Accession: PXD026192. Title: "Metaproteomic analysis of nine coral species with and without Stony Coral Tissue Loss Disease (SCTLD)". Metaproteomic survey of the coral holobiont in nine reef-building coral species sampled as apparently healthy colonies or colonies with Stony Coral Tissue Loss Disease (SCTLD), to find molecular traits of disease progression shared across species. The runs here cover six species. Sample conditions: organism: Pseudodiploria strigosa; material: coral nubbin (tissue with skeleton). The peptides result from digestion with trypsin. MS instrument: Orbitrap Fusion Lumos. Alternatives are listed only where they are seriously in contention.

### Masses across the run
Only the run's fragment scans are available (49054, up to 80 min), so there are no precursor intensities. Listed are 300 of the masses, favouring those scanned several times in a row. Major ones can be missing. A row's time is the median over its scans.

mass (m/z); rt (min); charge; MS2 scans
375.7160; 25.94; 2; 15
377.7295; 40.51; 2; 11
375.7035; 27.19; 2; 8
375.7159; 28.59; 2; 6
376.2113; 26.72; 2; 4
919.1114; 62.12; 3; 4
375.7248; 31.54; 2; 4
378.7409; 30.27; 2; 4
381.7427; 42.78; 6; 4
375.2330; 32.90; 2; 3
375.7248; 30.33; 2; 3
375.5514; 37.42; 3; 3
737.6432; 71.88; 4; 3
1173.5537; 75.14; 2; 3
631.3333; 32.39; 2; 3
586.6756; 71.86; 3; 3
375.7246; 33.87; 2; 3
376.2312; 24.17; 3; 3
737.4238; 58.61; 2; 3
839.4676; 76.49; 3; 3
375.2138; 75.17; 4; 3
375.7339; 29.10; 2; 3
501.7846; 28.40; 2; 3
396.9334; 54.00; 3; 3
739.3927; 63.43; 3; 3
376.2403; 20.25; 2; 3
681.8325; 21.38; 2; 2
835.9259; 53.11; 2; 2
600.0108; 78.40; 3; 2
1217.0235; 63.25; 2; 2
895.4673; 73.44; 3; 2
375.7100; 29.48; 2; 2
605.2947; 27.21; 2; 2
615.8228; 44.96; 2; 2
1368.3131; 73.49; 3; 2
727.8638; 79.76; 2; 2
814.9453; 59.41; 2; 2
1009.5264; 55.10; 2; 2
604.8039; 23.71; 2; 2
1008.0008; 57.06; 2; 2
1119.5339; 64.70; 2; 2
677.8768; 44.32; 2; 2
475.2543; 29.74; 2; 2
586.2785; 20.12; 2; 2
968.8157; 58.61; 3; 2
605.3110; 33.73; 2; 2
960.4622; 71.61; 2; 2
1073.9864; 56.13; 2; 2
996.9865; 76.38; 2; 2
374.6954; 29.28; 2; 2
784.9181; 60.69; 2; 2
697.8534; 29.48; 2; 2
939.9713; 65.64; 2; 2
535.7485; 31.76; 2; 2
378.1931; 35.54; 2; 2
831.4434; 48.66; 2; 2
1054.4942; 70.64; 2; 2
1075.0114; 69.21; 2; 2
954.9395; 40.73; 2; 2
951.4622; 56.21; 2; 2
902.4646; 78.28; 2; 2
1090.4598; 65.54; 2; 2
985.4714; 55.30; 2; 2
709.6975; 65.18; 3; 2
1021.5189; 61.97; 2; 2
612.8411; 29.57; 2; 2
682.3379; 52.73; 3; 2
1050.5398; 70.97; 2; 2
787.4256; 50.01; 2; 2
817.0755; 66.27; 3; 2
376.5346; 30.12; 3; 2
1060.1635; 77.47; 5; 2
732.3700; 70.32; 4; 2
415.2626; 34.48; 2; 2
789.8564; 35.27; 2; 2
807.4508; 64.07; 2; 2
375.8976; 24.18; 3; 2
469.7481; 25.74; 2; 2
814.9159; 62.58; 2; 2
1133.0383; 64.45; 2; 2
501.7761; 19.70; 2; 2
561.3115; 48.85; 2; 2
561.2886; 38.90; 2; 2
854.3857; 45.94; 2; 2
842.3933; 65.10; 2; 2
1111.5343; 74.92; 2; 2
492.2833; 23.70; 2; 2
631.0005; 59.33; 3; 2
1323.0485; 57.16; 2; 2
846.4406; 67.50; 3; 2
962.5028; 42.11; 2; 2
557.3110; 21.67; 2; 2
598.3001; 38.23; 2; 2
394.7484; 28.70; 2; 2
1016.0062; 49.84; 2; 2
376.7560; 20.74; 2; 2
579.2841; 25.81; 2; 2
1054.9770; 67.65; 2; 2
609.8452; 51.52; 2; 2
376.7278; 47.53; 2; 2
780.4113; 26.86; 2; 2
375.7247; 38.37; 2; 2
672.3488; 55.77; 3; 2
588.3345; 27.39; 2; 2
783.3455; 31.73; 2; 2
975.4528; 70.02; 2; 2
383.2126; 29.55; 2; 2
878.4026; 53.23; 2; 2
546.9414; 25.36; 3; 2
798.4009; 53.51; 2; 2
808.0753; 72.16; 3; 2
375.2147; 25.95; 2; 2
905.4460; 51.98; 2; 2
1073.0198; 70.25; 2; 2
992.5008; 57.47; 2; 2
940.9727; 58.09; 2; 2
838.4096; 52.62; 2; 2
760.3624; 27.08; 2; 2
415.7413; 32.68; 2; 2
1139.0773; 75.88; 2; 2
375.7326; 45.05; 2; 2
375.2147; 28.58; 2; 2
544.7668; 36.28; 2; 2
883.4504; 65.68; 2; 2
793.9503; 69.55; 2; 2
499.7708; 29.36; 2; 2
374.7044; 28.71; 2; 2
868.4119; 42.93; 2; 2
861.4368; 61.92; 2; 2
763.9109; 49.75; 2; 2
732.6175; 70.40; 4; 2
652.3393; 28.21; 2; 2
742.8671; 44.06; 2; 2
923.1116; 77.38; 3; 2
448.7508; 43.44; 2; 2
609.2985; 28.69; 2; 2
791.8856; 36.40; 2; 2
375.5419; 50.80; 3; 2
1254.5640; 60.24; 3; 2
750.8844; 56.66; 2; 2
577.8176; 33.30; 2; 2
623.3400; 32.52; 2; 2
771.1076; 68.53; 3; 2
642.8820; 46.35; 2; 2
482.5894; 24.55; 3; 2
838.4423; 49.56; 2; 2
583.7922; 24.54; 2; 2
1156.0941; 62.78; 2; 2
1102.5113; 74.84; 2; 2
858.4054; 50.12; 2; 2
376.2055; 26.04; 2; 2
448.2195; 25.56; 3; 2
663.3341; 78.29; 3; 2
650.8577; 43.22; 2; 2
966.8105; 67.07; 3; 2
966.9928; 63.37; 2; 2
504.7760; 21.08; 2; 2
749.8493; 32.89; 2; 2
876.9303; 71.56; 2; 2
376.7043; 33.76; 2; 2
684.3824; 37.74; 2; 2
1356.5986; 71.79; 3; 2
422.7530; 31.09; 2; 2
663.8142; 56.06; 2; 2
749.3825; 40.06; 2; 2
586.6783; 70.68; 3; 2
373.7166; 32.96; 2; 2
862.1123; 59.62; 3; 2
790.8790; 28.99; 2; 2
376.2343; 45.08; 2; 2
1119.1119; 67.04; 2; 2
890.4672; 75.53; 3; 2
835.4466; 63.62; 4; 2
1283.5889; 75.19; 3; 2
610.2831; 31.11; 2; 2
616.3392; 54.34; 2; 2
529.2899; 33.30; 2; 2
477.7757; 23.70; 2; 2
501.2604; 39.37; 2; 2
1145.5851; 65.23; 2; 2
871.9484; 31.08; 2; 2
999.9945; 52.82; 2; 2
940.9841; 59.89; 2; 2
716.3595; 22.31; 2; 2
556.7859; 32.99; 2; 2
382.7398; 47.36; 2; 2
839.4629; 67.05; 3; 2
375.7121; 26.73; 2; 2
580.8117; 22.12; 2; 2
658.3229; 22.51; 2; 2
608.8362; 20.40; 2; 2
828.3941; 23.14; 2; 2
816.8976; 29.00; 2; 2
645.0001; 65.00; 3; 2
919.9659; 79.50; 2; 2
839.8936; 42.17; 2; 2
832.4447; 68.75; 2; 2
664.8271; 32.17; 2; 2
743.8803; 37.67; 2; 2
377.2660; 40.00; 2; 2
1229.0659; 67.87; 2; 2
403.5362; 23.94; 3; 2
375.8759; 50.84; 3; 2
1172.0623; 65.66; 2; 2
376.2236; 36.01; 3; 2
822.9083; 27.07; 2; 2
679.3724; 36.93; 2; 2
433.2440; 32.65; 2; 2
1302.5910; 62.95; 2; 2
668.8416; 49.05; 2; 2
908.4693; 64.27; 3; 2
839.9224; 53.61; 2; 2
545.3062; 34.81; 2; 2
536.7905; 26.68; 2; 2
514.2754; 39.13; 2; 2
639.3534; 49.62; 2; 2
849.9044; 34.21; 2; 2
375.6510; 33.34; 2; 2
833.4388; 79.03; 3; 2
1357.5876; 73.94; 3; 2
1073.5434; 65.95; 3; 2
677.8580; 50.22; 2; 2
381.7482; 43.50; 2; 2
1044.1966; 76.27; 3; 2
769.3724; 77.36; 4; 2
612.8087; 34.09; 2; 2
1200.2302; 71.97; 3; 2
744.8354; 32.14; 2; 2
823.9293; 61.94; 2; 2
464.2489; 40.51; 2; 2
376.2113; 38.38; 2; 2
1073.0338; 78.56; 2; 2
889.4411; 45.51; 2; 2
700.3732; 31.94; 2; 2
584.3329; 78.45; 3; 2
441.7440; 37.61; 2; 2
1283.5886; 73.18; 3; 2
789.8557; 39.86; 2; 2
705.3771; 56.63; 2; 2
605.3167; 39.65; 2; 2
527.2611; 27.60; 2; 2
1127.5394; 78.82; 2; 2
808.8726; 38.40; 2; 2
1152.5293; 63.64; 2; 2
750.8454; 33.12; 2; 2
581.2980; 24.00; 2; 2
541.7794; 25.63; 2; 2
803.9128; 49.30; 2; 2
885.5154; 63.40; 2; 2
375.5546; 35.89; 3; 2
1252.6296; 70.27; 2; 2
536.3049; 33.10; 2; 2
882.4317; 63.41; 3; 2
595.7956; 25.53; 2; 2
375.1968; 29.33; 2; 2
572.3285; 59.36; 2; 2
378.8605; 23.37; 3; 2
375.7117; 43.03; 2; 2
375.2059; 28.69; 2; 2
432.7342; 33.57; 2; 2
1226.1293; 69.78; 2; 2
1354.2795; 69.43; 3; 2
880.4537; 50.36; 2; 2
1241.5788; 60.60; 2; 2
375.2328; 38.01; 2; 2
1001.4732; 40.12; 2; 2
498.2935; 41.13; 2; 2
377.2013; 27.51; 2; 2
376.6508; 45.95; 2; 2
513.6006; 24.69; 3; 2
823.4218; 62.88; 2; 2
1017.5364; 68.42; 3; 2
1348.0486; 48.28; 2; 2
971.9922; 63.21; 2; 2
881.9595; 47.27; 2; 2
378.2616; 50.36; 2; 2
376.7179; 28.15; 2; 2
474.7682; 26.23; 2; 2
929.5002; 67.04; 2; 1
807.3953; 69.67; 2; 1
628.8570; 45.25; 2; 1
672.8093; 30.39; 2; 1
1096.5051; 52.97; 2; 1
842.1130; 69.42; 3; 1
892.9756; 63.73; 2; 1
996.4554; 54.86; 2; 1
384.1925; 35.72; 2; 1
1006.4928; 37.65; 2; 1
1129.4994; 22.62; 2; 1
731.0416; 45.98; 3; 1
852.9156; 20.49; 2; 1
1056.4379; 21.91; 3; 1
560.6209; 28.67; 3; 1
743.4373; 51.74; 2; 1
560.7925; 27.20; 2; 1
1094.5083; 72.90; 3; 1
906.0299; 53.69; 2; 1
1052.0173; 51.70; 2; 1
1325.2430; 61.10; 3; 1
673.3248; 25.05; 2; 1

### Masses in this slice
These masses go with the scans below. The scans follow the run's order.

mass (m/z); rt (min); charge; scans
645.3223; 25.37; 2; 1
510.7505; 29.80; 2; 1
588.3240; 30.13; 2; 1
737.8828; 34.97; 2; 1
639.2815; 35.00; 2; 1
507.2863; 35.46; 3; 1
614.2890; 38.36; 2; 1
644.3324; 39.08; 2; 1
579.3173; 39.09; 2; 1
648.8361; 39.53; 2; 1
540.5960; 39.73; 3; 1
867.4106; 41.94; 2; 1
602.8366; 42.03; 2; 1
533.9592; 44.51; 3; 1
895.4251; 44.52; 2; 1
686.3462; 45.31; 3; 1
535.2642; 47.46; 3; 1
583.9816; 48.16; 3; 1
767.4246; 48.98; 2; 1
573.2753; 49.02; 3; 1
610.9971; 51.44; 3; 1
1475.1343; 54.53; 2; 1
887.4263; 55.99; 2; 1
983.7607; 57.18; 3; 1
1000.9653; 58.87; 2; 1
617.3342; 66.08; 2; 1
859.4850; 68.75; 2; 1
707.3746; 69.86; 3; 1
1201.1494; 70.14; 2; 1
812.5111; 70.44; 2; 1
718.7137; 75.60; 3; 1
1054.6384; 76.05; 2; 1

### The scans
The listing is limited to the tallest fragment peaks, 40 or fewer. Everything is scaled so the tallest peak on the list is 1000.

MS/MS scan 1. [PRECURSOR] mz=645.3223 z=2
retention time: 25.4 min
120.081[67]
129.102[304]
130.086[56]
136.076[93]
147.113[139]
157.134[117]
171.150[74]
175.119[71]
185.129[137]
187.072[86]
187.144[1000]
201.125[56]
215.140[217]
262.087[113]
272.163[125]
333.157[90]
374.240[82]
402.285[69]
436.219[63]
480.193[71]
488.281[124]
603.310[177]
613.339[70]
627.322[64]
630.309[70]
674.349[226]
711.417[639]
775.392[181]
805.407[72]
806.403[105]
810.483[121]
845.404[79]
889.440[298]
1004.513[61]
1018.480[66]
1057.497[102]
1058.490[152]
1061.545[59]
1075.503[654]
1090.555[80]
Peptide: TLGENTADNGGLK
Certainty: 0.99
Identified fragments: 147.113 [y1]; 374.240 [y4]; 488.281 [y5]; 603.310 [y6]; 674.349 [y7]; 775.392 [y8]; 889.440 [y9]; 1018.480 [y10]; 1075.503 [y11]; 215.140 [b2]; 272.163 [b3]; 129.102 [y1-H2O]; 130.086 [y1-NH3]; 436.219 [y9-H2O²⁺]; 1057.497 [y11-H2O]; 187.144 [a2]; 187.072 [int GE]

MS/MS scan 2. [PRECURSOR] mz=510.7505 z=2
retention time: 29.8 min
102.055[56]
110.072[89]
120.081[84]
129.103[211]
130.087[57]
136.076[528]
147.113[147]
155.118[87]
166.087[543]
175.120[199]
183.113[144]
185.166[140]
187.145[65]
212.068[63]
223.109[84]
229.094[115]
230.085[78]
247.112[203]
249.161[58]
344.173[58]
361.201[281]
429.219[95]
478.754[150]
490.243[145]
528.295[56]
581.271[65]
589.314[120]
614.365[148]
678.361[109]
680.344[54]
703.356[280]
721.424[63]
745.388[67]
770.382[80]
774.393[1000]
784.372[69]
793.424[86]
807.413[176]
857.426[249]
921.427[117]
Peptide: VM[Oxidation]ANVQ[Deamidated]WR
Certainty: 0.99
Identified fragments: 175.120 [y1]; 361.201 [y2]; 490.243 [y3]; 589.314 [y4]; 703.356 [y5]; 774.393 [y6]; 921.427 [y7]; 247.112 [b2]; 344.173 [y2-NH3]; 857.426 [y7-CH4SO]; 183.113 [b2-CH4SO]; 478.754 [precursor-CH4SO²⁺]

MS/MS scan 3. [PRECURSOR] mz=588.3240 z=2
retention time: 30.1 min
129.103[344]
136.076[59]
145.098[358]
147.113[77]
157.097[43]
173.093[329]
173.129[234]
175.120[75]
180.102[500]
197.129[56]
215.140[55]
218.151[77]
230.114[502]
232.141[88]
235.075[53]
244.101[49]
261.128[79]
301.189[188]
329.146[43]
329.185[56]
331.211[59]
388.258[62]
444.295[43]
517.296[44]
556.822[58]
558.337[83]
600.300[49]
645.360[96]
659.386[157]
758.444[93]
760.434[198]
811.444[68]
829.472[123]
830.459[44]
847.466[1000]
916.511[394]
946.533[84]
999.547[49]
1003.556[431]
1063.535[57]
Peptide: TAGVSTTNLVGR
Certainty: 0.99
Identified fragments: 175.120 [y1]; 232.141 [y2]; 331.211 [y3]; 444.295 [y4]; 558.337 [y5]; 659.386 [y6]; 760.434 [y7]; 847.466 [y8]; 946.533 [y9]; 1003.556 [y10]; 173.093 [b2]; 230.114 [b3]; 329.185 [b4]; 600.300 [b7-H2O]; 145.098 [a2]; 301.189 [a4]; 129.103 [int GV-CO]; 157.097 [int GV]

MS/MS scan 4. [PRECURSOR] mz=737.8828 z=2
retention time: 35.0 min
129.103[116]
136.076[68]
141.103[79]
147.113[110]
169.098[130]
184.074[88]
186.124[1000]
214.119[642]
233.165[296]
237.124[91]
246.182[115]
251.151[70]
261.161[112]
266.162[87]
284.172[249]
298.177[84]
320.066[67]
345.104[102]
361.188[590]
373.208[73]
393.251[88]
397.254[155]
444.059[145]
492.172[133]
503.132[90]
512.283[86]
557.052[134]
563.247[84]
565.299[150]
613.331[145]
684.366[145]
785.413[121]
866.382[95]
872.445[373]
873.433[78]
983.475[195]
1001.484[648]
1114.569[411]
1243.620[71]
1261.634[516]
Peptide: NVFIESTATDLHK
Certainty: 0.99
Identified fragments: 147.113 [y1]; 284.172 [y2]; 397.254 [y3]; 512.283 [y4]; 613.331 [y5]; 684.366 [y6]; 785.413 [y7]; 872.445 [y8]; 1001.484 [y9]; 1114.569 [y10]; 1261.634 [y11]; 214.119 [b2]; 361.188 [b3]; 129.103 [y1-H2O]; 266.162 [y2-H2O]; 983.475 [y9-H2O]; 1243.620 [y11-H2O]; 186.124 [a2]; 233.165 [int FI-CO]; 251.151 [int LH]; 261.161 [int FI]

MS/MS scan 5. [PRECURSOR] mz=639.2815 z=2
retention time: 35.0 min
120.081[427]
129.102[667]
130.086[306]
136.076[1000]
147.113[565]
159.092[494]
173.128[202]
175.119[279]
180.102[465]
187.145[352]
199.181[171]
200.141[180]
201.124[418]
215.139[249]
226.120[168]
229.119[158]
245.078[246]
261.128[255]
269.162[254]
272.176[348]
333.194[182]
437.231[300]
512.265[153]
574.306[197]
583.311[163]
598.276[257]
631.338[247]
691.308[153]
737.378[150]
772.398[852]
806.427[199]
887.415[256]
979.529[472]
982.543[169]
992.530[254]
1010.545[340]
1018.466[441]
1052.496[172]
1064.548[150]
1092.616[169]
Peptide: DEYM[Oxidation]DKFWK
Certainty: 0.90
Identified fragments: 147.113 [y1]; 333.194 [y2]; 245.078 [b2]; 129.102 [y1-H2O]; 130.086 [y1-NH3]; 120.081 [Imm-F]; 136.076 [Imm-Y]; 159.092 [Imm-W]

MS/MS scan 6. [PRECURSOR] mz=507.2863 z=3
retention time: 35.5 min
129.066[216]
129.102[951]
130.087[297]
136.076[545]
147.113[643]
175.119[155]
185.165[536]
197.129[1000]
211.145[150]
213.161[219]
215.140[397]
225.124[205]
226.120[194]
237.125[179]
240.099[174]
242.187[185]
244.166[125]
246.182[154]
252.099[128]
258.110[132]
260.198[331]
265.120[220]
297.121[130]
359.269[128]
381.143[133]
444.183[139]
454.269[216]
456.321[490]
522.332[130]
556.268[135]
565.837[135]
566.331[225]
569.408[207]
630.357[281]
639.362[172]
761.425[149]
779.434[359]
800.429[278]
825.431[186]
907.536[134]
Peptide: EIEQLKEQYVIK
Certainty: 0.99
Identified fragments: 147.113 [y1]; 260.198 [y2]; 359.269 [y3]; 522.332 [y4]; 779.434 [y6]; 907.536 [y7]; 454.269 [y7²⁺]; 639.362 [y10²⁺]; 129.102 [y1-H2O]; 130.087 [y1-NH3]; 242.187 [y2-H2O]; 761.425 [y6-H2O]; 565.837 [y9-H2O²⁺]; 566.331 [y9-NH3²⁺]; 630.357 [y10-H2O²⁺]; 225.124 [b2-H2O]; 215.140 [a2]; 185.165 [int VI-CO]; 213.161 [int VI]; 240.099 [int EQ-H2O]; 258.110 [int EQ]; 136.076 [Imm-Y]

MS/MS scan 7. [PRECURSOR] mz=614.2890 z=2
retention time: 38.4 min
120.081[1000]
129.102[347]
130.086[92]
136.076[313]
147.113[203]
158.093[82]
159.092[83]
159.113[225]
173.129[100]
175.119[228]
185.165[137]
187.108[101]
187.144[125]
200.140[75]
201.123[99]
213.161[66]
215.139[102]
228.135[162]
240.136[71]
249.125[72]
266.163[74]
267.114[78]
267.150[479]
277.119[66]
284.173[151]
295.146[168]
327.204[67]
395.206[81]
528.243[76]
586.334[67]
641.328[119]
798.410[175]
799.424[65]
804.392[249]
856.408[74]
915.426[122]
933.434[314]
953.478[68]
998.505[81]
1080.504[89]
Peptide: FFEYLDEHK
Certainty: 0.99
Identified fragments: 147.113 [y1]; 284.173 [y2]; 528.243 [y4]; 641.328 [y5]; 804.392 [y6]; 933.434 [y7]; 1080.504 [y8]; 295.146 [b2]; 129.102 [y1-H2O]; 130.086 [y1-NH3]; 266.163 [y2-H2O]; 395.206 [y3-H2O]; 915.426 [y7-H2O]; 267.150 [a2]; 249.125 [int FE-CO]; 277.119 [int FE]; 120.081 [Imm-F]; 136.076 [Imm-Y]

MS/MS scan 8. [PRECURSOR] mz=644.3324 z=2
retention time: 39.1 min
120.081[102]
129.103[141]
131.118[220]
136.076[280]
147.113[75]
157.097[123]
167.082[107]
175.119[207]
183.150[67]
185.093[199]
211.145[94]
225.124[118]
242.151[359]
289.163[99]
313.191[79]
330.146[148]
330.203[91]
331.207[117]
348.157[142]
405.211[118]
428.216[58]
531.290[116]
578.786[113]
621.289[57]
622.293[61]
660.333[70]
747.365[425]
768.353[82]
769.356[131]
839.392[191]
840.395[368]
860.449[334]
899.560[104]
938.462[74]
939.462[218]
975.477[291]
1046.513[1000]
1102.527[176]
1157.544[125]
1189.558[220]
Peptide: LQADISELENR
Certainty: 0.99
Identified fragments: 175.119 [y1]; 289.163 [y2]; 531.290 [y4]; 660.333 [y5]; 747.365 [y6]; 860.449 [y7]; 975.477 [y8]; 1046.513 [y9]; 242.151 [b2]; 313.191 [b3]; 428.216 [b4]; 1157.544 [y10-NH3]; 578.786 [y10-H2O²⁺]; 225.124 [b2-NH3]

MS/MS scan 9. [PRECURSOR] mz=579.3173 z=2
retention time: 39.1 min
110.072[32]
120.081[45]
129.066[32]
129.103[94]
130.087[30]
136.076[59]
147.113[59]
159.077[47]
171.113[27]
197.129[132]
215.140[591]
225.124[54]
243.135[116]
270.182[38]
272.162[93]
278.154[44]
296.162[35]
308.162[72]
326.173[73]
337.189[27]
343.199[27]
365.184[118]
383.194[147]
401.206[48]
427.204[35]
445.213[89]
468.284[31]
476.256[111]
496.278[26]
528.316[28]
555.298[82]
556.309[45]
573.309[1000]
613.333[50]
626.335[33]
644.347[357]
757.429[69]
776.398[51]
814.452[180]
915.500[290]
Peptide: EIASLAPPTMK
Certainty: 0.99
Identified fragments: 147.113 [y1]; 278.154 [y2]; 476.256 [y4]; 573.309 [y5]; 644.347 [y6]; 757.429 [y7]; 915.500 [y9]; 243.135 [b2]; 401.206 [b4]; 129.103 [y1-H2O]; 130.087 [y1-NH3]; 555.298 [y5-H2O]; 626.335 [y6-H2O]; 225.124 [b2-H2O]; 296.162 [b3-H2O]; 383.194 [b4-H2O]; 496.278 [b5-H2O]; 215.140 [a2]; 159.077 [int AS]; 272.162 [int IAS]; 343.199 [int ASLA]; 427.204 [int PPTM]

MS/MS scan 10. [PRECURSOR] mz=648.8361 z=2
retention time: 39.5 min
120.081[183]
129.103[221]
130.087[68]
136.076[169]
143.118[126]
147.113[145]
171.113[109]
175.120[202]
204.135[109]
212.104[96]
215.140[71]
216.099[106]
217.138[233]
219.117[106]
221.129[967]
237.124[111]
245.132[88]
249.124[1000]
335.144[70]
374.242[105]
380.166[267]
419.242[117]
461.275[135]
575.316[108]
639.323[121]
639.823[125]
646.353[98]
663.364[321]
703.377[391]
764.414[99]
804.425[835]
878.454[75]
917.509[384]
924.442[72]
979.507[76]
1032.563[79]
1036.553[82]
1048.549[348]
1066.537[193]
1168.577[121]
Peptide: TFMITGANSGIGK
Certainty: 0.99
Identified fragments: 147.113 [y1]; 204.135 [y2]; 374.242 [y4]; 461.275 [y5]; 575.316 [y6]; 646.353 [y7]; 703.377 [y8]; 804.425 [y9]; 917.509 [y10]; 1048.549 [y11]; 249.124 [b2]; 380.166 [b3]; 129.103 [y1-H2O]; 130.087 [y1-NH3]; 221.129 [a2]; 143.118 [int GI-CO]; 171.113 [int GI]; 215.140 [int IT]; 217.138 [int MI-CO]; 245.132 [int MI]; 120.081 [Imm-F]

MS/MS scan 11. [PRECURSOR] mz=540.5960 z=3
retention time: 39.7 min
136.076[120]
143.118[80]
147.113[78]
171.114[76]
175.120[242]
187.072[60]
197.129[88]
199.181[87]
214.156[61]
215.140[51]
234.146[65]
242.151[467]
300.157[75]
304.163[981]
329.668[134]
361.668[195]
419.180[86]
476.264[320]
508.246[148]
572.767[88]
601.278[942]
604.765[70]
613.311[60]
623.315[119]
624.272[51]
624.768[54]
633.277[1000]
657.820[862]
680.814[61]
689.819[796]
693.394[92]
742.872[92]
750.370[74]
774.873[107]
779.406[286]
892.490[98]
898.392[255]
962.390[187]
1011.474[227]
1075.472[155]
Peptide: no reliable match

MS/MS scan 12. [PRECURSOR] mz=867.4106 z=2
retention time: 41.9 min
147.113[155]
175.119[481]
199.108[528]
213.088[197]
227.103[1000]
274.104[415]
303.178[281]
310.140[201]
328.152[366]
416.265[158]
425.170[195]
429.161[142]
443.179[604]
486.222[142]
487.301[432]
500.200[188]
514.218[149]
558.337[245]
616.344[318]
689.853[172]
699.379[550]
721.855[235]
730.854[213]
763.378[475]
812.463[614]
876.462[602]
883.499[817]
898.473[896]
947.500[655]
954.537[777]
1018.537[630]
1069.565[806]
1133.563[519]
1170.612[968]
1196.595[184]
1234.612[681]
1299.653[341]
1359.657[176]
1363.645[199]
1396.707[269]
Peptide: unknown

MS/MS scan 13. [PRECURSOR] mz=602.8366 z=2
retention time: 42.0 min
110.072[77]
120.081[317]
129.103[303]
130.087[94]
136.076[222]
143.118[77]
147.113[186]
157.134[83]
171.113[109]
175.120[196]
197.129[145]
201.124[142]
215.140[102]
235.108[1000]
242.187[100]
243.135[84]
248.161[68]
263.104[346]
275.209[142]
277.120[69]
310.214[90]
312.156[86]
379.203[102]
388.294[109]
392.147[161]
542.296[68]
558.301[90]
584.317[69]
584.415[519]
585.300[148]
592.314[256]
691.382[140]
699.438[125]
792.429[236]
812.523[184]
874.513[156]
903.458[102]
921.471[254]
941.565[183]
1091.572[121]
Peptide: LGIETVGGVMTK
Certainty: 0.99
Identified fragments: 147.113 [y1]; 248.161 [y2]; 379.203 [y3]; 592.314 [y6]; 691.382 [y7]; 792.429 [y8]; 921.471 [y9]; 1091.572 [y11]; 171.113 [b2]; 129.103 [y1-H2O]; 130.087 [y1-NH3]; 903.458 [y9-H2O]; 143.118 [a2]

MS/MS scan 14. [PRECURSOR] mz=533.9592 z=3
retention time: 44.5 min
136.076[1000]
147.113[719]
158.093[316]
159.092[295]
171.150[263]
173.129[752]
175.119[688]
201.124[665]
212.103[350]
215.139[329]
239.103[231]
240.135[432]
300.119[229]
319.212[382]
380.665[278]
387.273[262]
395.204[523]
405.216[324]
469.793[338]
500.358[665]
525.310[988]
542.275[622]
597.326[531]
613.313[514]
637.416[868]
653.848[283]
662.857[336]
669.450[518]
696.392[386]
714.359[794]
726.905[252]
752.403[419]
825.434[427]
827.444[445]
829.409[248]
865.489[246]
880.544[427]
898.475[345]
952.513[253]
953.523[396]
Peptide: FEEIKKEVSTYVK
Certainty: 0.85
Identified fragments: 147.113 [y1]; 597.326 [y5]; 696.392 [y6]; 825.434 [y7]; 953.523 [y8]; 726.905 [y12²⁺]; 136.076 [Imm-Y]

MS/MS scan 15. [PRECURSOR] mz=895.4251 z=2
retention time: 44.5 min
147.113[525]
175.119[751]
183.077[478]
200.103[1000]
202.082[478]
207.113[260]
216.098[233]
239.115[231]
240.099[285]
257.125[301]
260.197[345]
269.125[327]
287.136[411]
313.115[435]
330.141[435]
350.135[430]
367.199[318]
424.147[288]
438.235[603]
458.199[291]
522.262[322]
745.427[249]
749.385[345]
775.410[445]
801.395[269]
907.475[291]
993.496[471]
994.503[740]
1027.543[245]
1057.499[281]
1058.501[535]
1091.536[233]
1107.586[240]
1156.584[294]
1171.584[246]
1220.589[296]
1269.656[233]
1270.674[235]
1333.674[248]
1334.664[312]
Peptide: AQSFDALSSM[Oxidation]ANIAGYK
Certainty: 0.90
Identified fragments: 147.113 [y1]; 367.199 [y3]; 438.235 [y4]; 1057.499 [y10]; 200.103 [b2]; 287.136 [b3]; 993.496 [y10-CH4SO]; 183.077 [b2-NH3]; 269.125 [b3-H2O]; 350.135 [int SFD]

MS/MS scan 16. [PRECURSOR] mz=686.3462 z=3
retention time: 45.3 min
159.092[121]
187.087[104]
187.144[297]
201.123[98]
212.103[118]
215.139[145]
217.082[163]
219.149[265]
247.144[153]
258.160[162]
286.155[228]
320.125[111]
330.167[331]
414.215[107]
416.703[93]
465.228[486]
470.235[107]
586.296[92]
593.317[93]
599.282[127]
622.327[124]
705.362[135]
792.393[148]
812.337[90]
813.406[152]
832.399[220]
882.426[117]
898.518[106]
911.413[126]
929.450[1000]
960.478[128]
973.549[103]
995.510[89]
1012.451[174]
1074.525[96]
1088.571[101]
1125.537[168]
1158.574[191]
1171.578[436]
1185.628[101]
Peptide: no reliable match

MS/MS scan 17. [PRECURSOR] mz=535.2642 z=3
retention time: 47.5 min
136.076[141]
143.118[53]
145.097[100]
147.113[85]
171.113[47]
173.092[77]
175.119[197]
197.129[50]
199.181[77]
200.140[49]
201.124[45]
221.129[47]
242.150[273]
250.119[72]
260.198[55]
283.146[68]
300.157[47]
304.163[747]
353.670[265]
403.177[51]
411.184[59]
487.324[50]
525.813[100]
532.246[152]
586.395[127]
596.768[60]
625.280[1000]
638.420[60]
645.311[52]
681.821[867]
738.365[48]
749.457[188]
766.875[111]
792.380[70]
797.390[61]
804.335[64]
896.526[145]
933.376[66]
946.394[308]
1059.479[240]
Peptide: unknown

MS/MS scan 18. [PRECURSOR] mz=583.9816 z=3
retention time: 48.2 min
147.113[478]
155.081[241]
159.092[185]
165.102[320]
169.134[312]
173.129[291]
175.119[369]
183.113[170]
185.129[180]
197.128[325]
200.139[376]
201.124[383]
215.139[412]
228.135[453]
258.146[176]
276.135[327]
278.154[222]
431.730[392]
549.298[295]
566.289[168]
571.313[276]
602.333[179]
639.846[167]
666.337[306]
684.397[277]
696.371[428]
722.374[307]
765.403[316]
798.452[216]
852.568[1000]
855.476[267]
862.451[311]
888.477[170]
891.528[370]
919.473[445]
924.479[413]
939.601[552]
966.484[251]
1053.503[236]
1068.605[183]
Peptide: IAKEEIFGPVM[Oxidation]QIMK
Certainty: 0.90
Not ruled out: IAKEEIFGPVMQIM[Oxidation]K (confidence 0.10)
Same sequence; the site is what is uncertain.
Identified fragments under the best match: 147.113 [y1]; 278.154 [y2]; 666.337 [y5]; 765.403 [y6]; 862.451 [y7]; 431.730 [y7²⁺]; 919.473 [y8]; 185.129 [b2]; 571.313 [b5]; 684.397 [b6]; 888.477 [b8]; 602.333 [y5-CH4SO]; 798.452 [y7-CH4SO]; 855.476 [y8-CH4SO]

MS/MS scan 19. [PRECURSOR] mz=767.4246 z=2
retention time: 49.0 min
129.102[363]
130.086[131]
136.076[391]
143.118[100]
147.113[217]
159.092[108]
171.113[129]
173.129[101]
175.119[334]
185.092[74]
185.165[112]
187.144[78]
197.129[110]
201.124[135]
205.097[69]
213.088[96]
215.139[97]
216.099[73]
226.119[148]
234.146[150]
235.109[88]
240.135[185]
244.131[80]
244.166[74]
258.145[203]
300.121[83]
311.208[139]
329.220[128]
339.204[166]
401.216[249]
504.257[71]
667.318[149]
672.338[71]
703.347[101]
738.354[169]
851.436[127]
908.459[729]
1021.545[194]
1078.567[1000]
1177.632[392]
Peptide: LGSVVGLGLAYAGSNR
Certainty: 0.99
Identified fragments: 175.119 [y1]; 504.257 [y5]; 667.318 [y6]; 738.354 [y7]; 851.436 [y8]; 908.459 [y9]; 1021.545 [y10]; 1078.567 [y11]; 1177.632 [y12]; 171.113 [b2]; 258.145 [b3]; 240.135 [b3-H2O]; 339.204 [b4-H2O]; 143.118 [a2]; 216.099 [int AGS]; 226.119 [int GSV-H2O]; 235.109 [int AY]; 244.131 [int GSV]; 136.076 [Imm-Y]

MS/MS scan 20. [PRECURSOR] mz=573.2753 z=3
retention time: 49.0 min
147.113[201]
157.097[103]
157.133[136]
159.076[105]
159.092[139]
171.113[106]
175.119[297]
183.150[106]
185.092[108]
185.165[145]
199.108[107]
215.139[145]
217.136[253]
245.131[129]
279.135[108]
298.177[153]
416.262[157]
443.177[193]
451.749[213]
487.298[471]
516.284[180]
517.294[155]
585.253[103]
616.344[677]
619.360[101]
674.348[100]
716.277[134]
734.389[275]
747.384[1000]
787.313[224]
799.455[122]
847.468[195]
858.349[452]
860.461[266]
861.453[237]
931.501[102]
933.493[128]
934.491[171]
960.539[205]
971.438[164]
Peptide: no confident match

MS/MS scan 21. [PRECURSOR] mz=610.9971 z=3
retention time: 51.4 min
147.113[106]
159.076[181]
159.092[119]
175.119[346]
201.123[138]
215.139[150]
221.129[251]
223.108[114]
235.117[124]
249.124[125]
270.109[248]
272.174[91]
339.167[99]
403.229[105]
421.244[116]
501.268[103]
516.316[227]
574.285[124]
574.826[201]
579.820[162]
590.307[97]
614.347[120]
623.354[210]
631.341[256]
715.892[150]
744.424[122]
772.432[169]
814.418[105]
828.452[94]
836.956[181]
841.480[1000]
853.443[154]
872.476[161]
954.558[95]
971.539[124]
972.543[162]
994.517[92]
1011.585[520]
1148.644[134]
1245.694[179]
Peptide: GTELNAPHGIPLDLLDR
Certainty: 0.99
Identified fragments: 175.119 [y1]; 403.229 [y3]; 516.316 [y4]; 631.341 [y5]; 744.424 [y6]; 841.480 [y7]; 421.244 [y7²⁺]; 954.558 [y8]; 1011.585 [y9]; 1148.644 [y10]; 574.826 [y10²⁺]; 1245.694 [y11]; 623.354 [y11²⁺]; 715.892 [y13²⁺]; 772.432 [y14²⁺]; 836.956 [y15²⁺]; 159.076 [b2]; 614.347 [y11-H2O²⁺]; 828.452 [y15-NH3²⁺]; 270.109 [b3-H2O]; 235.117 [int PH]

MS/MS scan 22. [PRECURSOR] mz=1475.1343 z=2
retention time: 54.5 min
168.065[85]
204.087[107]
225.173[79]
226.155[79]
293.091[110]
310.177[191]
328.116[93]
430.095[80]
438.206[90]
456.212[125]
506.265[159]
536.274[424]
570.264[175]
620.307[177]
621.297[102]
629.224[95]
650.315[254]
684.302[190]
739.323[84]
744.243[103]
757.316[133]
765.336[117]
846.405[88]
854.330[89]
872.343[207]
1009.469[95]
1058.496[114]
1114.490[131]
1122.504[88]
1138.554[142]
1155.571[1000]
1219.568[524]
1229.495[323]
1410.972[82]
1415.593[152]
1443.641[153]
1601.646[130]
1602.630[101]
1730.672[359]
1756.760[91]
Peptide: unassigned

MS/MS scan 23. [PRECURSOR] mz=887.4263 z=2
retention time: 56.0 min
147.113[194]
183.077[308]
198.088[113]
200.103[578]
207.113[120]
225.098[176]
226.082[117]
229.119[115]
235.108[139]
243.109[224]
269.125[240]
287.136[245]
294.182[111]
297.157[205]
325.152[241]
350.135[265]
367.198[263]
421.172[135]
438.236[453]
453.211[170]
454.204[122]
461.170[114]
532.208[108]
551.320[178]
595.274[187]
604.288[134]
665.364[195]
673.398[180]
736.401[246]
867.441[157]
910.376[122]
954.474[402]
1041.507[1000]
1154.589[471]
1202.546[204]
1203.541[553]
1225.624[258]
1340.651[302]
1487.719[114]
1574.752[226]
Compared with scan 15, the neutral mass is about 16.00 Da lighter. Shared peaks include scan 15's b2, b3, y1, y3 and y4. Shifted by that mass: that scan's y10 to 1041.507.
Peptide: AQSFDALSSMANIAGYK
Certainty: 0.99
Identified fragments: 147.113 [y1]; 367.198 [y3]; 438.236 [y4]; 551.320 [y5]; 665.364 [y6]; 736.401 [y7]; 867.441 [y8]; 954.474 [y9]; 1041.507 [y10]; 1154.589 [y11]; 1225.624 [y12]; 1340.651 [y13]; 1487.719 [y14]; 1574.752 [y15]; 200.103 [b2]; 287.136 [b3]; 183.077 [b2-NH3]; 269.125 [b3-H2O]; 532.208 [b5-NH3]; 207.113 [int SF-CO]; 235.108 [int SF]; 350.135 [int SFD]; 421.172 [int SFDA]

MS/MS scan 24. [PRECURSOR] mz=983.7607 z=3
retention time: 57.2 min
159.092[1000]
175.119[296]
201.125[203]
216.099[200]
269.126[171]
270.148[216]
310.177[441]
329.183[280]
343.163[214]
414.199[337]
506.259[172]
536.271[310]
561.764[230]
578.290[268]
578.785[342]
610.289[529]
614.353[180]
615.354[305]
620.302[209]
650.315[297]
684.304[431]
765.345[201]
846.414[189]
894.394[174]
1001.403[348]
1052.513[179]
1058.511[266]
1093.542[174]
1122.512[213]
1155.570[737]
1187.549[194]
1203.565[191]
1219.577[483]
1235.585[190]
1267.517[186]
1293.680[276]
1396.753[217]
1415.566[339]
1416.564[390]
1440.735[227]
Peptide: no reliable match

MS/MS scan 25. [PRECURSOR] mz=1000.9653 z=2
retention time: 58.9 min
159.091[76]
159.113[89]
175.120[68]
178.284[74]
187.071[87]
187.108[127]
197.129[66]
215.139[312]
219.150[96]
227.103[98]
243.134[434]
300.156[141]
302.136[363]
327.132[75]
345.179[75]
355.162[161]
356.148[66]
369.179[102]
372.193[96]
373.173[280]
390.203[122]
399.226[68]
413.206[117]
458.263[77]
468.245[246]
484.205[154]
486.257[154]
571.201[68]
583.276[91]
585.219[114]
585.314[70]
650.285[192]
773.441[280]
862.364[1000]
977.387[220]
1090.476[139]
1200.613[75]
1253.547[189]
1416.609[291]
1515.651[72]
Peptide: SVDALVYYIDPDNEEMK
Certainty: 0.99
Identified fragments: 650.285 [y5]; 862.364 [y7]; 977.387 [y8]; 1090.476 [y9]; 1253.547 [y10]; 1416.609 [y11]; 187.108 [b2]; 302.136 [b3]; 373.173 [b4]; 486.257 [b5]; 355.162 [b4-H2O]; 468.245 [b5-H2O]; 159.113 [a2]; 345.179 [a4]; 458.263 [a5]; 187.071 [int DA]; 300.156 [int DAL]; 327.132 [int PDN]; 399.226 [int VDAL]; 585.219 [int PDNEE]

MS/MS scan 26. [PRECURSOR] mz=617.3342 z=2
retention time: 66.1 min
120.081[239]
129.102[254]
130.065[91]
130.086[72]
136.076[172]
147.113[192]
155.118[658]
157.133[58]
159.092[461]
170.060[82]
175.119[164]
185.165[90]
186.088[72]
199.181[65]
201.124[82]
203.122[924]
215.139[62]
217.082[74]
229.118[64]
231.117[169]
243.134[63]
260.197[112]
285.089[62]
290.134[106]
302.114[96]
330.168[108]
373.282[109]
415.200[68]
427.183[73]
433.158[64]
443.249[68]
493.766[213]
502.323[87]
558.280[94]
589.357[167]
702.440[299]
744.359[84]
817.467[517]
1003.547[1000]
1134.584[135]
Peptide: VMWDLSELLK
Certainty: 0.99
Identified fragments: 147.113 [y1]; 260.197 [y2]; 373.282 [y3]; 502.323 [y4]; 589.357 [y5]; 702.440 [y6]; 817.467 [y7]; 1003.547 [y8]; 1134.584 [y9]; 231.117 [b2]; 129.102 [y1-H2O]; 130.086 [y1-NH3]; 493.766 [y8-NH3²⁺]; 203.122 [a2]; 201.124 [int LS]; 215.139 [int EL-CO]; 217.082 [int SE]; 229.118 [int DL]; 243.134 [int EL]; 302.114 [int WD]; 330.168 [int LSE]; 415.200 [int WDL]; 433.158 [int MWD]; 443.249 [int LSEL]; 159.092 [Imm-W]

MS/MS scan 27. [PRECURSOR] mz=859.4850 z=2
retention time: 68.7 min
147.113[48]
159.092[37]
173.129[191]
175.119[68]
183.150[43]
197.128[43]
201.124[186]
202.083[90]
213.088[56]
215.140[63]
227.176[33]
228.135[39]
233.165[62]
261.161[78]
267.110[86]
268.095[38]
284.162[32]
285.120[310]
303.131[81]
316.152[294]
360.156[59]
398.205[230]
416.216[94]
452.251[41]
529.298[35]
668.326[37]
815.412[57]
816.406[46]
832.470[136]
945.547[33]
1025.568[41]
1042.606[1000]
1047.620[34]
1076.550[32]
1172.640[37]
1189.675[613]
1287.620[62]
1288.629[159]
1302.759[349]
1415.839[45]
Peptide: NSTILFPLPVNFLSR
Certainty: 0.99
Identified fragments: 175.119 [y1]; 832.470 [y7]; 945.547 [y8]; 1042.606 [y9]; 1189.675 [y10]; 1302.759 [y11]; 1415.839 [y12]; 202.083 [b2]; 303.131 [b3]; 416.216 [b4]; 529.298 [b5]; 1172.640 [y10-NH3]; 285.120 [b3-H2O]; 398.205 [b4-H2O]; 173.129 [int LS-CO]; 197.128 [int PV]; 201.124 [int LS]; 215.140 [int TI]; 227.176 [int IL]; 233.165 [int LF-CO]; 261.161 [int LF]

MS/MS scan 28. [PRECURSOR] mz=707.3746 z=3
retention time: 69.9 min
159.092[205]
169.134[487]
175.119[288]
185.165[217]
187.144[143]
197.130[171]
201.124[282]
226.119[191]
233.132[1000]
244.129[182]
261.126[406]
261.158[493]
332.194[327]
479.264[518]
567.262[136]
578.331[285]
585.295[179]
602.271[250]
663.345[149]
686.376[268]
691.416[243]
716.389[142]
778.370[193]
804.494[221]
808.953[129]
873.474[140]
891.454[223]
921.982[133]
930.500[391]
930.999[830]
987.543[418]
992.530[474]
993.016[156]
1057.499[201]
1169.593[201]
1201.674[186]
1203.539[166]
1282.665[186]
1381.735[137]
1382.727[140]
Peptide: none found

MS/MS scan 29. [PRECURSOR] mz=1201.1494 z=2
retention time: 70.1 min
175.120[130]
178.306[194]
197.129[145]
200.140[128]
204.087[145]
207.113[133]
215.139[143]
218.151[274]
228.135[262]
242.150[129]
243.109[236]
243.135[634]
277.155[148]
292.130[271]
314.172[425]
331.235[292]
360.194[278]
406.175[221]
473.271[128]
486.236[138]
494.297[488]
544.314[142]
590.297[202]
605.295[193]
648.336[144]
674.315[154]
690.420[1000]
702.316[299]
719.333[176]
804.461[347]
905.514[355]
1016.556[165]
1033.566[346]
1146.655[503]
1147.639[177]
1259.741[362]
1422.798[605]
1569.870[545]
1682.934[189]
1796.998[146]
Peptide: LEAYQNLFYLLQTNPVYLAK
Certainty: 0.99
Identified fragments: 218.151 [y2]; 331.235 [y3]; 494.297 [y4]; 690.420 [y6]; 804.461 [y7]; 905.514 [y8]; 1033.566 [y9]; 1146.655 [y10]; 1259.741 [y11]; 1422.798 [y12]; 1569.870 [y13]; 1796.998 [y15]; 243.135 [b2]; 314.172 [b3]; 605.295 [b5]; 719.333 [b6]; 200.140 [y2-H2O]; 702.316 [b6-NH3]; 215.139 [a2]; 197.129 [int PV]; 228.135 [int NL]; 242.150 [int LQ]; 243.109 [int QN]; 277.155 [int YL]; 292.130 [int YQ]; 360.194 [int PVY]; 406.175 [int YQN]; 544.314 [int PVYLA]

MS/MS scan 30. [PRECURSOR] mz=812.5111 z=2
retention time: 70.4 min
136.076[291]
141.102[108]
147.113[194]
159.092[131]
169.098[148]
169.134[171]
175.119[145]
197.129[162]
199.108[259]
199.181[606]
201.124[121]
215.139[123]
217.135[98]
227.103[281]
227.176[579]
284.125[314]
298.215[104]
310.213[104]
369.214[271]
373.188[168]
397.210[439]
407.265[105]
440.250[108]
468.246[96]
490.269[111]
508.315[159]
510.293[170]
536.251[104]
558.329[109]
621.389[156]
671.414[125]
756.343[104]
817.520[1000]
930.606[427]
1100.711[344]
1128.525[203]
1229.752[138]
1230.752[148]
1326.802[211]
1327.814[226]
Peptide: LIAPEGIIPVLTFLK
Certainty: 0.99
Identified fragments: 147.113 [y1]; 407.265 [y3]; 508.315 [y4]; 817.520 [y7]; 930.606 [y8]; 1100.711 [y10]; 1229.752 [y11]; 1326.802 [y12]; 227.176 [b2]; 298.215 [b3]; 199.181 [a2]; 141.102 [int AP-CO]; 169.098 [int AP]; 169.134 [int PV-CO]; 197.129 [int PV]; 199.108 [int PE-CO]; 215.139 [int LT]; 227.103 [int PE]; 284.125 [int PEG]; 310.213 [int IPV]; 397.210 [int PEGI]; 510.293 [int PEGII]; 558.329 [int PVLTF]; 671.414 [int PVLTFL]; 1230.752 [y11+i]; 1327.814 [y12+i]

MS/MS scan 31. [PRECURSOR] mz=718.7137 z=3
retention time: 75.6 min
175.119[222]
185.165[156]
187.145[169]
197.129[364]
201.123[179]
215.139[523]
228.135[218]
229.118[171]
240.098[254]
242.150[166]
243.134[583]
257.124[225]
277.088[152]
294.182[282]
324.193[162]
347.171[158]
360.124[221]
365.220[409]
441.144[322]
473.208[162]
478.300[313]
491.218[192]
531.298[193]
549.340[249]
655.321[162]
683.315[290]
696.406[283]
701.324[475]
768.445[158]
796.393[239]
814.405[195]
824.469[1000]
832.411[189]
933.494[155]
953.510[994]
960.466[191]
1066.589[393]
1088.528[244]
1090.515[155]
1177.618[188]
Peptide: ELVE[Methyl]M[Oxidation]TVQQLEGAFALAFK
Certainty: 0.80
Identified fragments: 294.182 [y2]; 365.220 [y3]; 478.300 [y4]; 549.340 [y5]; 696.406 [y6]; 824.469 [y8]; 953.510 [y9]; 1066.589 [y10]; 243.134 [b2]; 832.411 [b7]; 960.466 [b8]; 1088.528 [b9]; 1177.618 [y11-NH3]; 324.193 [b3-H2O]; 814.405 [b7-H2O]; 215.139 [a2]; 201.123 [int TV]; 228.135 [int VQ]; 242.150 [int QL]; 257.124 [int QQ]; 347.171 [int GAFA]; 491.218 [int VE[Methyl]M[Oxidation]T]

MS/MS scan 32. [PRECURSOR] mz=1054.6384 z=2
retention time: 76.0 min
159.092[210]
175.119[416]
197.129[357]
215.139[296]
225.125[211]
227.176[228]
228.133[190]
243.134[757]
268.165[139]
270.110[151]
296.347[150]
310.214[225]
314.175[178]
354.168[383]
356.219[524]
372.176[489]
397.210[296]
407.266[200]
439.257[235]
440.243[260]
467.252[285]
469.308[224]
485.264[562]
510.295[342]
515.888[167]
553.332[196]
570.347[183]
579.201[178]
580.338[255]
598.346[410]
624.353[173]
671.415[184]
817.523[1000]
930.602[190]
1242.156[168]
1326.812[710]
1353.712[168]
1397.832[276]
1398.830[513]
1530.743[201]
Compared with scan 30, the neutral mass is about 484.25 Da heavier. Shared peaks include that scan's y3, y7, y8 and y12.
Peptide: ELELLIAPEGIIPVLTFLK
Certainty: 0.99
Identified fragments: 407.266 [y3]; 817.523 [y7]; 930.602 [y8]; 1326.812 [y12]; 1397.832 [y13]; 243.134 [b2]; 372.176 [b3]; 485.264 [b4]; 598.346 [b5]; 225.125 [b2-H2O]; 354.168 [b3-H2O]; 467.252 [b4-H2O]; 580.338 [b5-H2O]; 215.139 [a2]; 570.347 [a5]; 197.129 [int PV]; 227.176 [int LL]; 310.214 [int IPV]; 356.219 [int LEL]; 397.210 [int PEGI]; 510.295 [int PEGII]; 671.415 [int PVLTFL]

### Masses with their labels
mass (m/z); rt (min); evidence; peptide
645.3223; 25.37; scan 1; TLGENTADNGGLK
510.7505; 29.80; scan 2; VM[Oxidation]ANVQ[Deamidated]WR
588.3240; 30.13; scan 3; TAGVSTTNLVGR
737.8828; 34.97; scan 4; NVFIESTATDLHK
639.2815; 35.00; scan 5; DEYM[Oxidation]DKFWK
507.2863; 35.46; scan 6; EIEQLKEQYVIK
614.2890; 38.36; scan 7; FFEYLDEHK
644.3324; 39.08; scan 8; LQADISELENR
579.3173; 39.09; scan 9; EIASLAPPTMK
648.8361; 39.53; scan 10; TFMITGANSGIGK
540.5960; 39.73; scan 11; unknown
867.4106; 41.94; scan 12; unknown
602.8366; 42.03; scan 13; LGIETVGGVMTK
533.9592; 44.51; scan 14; FEEIKKEVSTYVK
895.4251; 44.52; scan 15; AQSFDALSSM[Oxidation]ANIAGYK
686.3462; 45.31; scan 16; unknown
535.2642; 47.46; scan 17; unknown
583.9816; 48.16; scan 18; IAKEEIFGPVM[Oxidation]QIMK (site uncertain)
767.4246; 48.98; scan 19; LGSVVGLGLAYAGSNR
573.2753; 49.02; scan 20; unknown
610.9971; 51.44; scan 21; GTELNAPHGIPLDLLDR
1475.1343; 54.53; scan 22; unknown
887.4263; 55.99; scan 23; AQSFDALSSMANIAGYK
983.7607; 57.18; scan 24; unknown
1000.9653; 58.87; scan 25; SVDALVYYIDPDNEEMK
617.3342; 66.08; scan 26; VMWDLSELLK
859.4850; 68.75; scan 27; NSTILFPLPVNFLSR
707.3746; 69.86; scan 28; unknown
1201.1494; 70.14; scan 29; LEAYQNLFYLLQTNPVYLAK
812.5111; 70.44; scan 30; LIAPEGIIPVLTFLK
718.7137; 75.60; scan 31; ELVE[Methyl]M[Oxidation]TVQQLEGAFALAFK (uncertain)
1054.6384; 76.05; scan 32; ELELLIAPEGIIPVLTFLK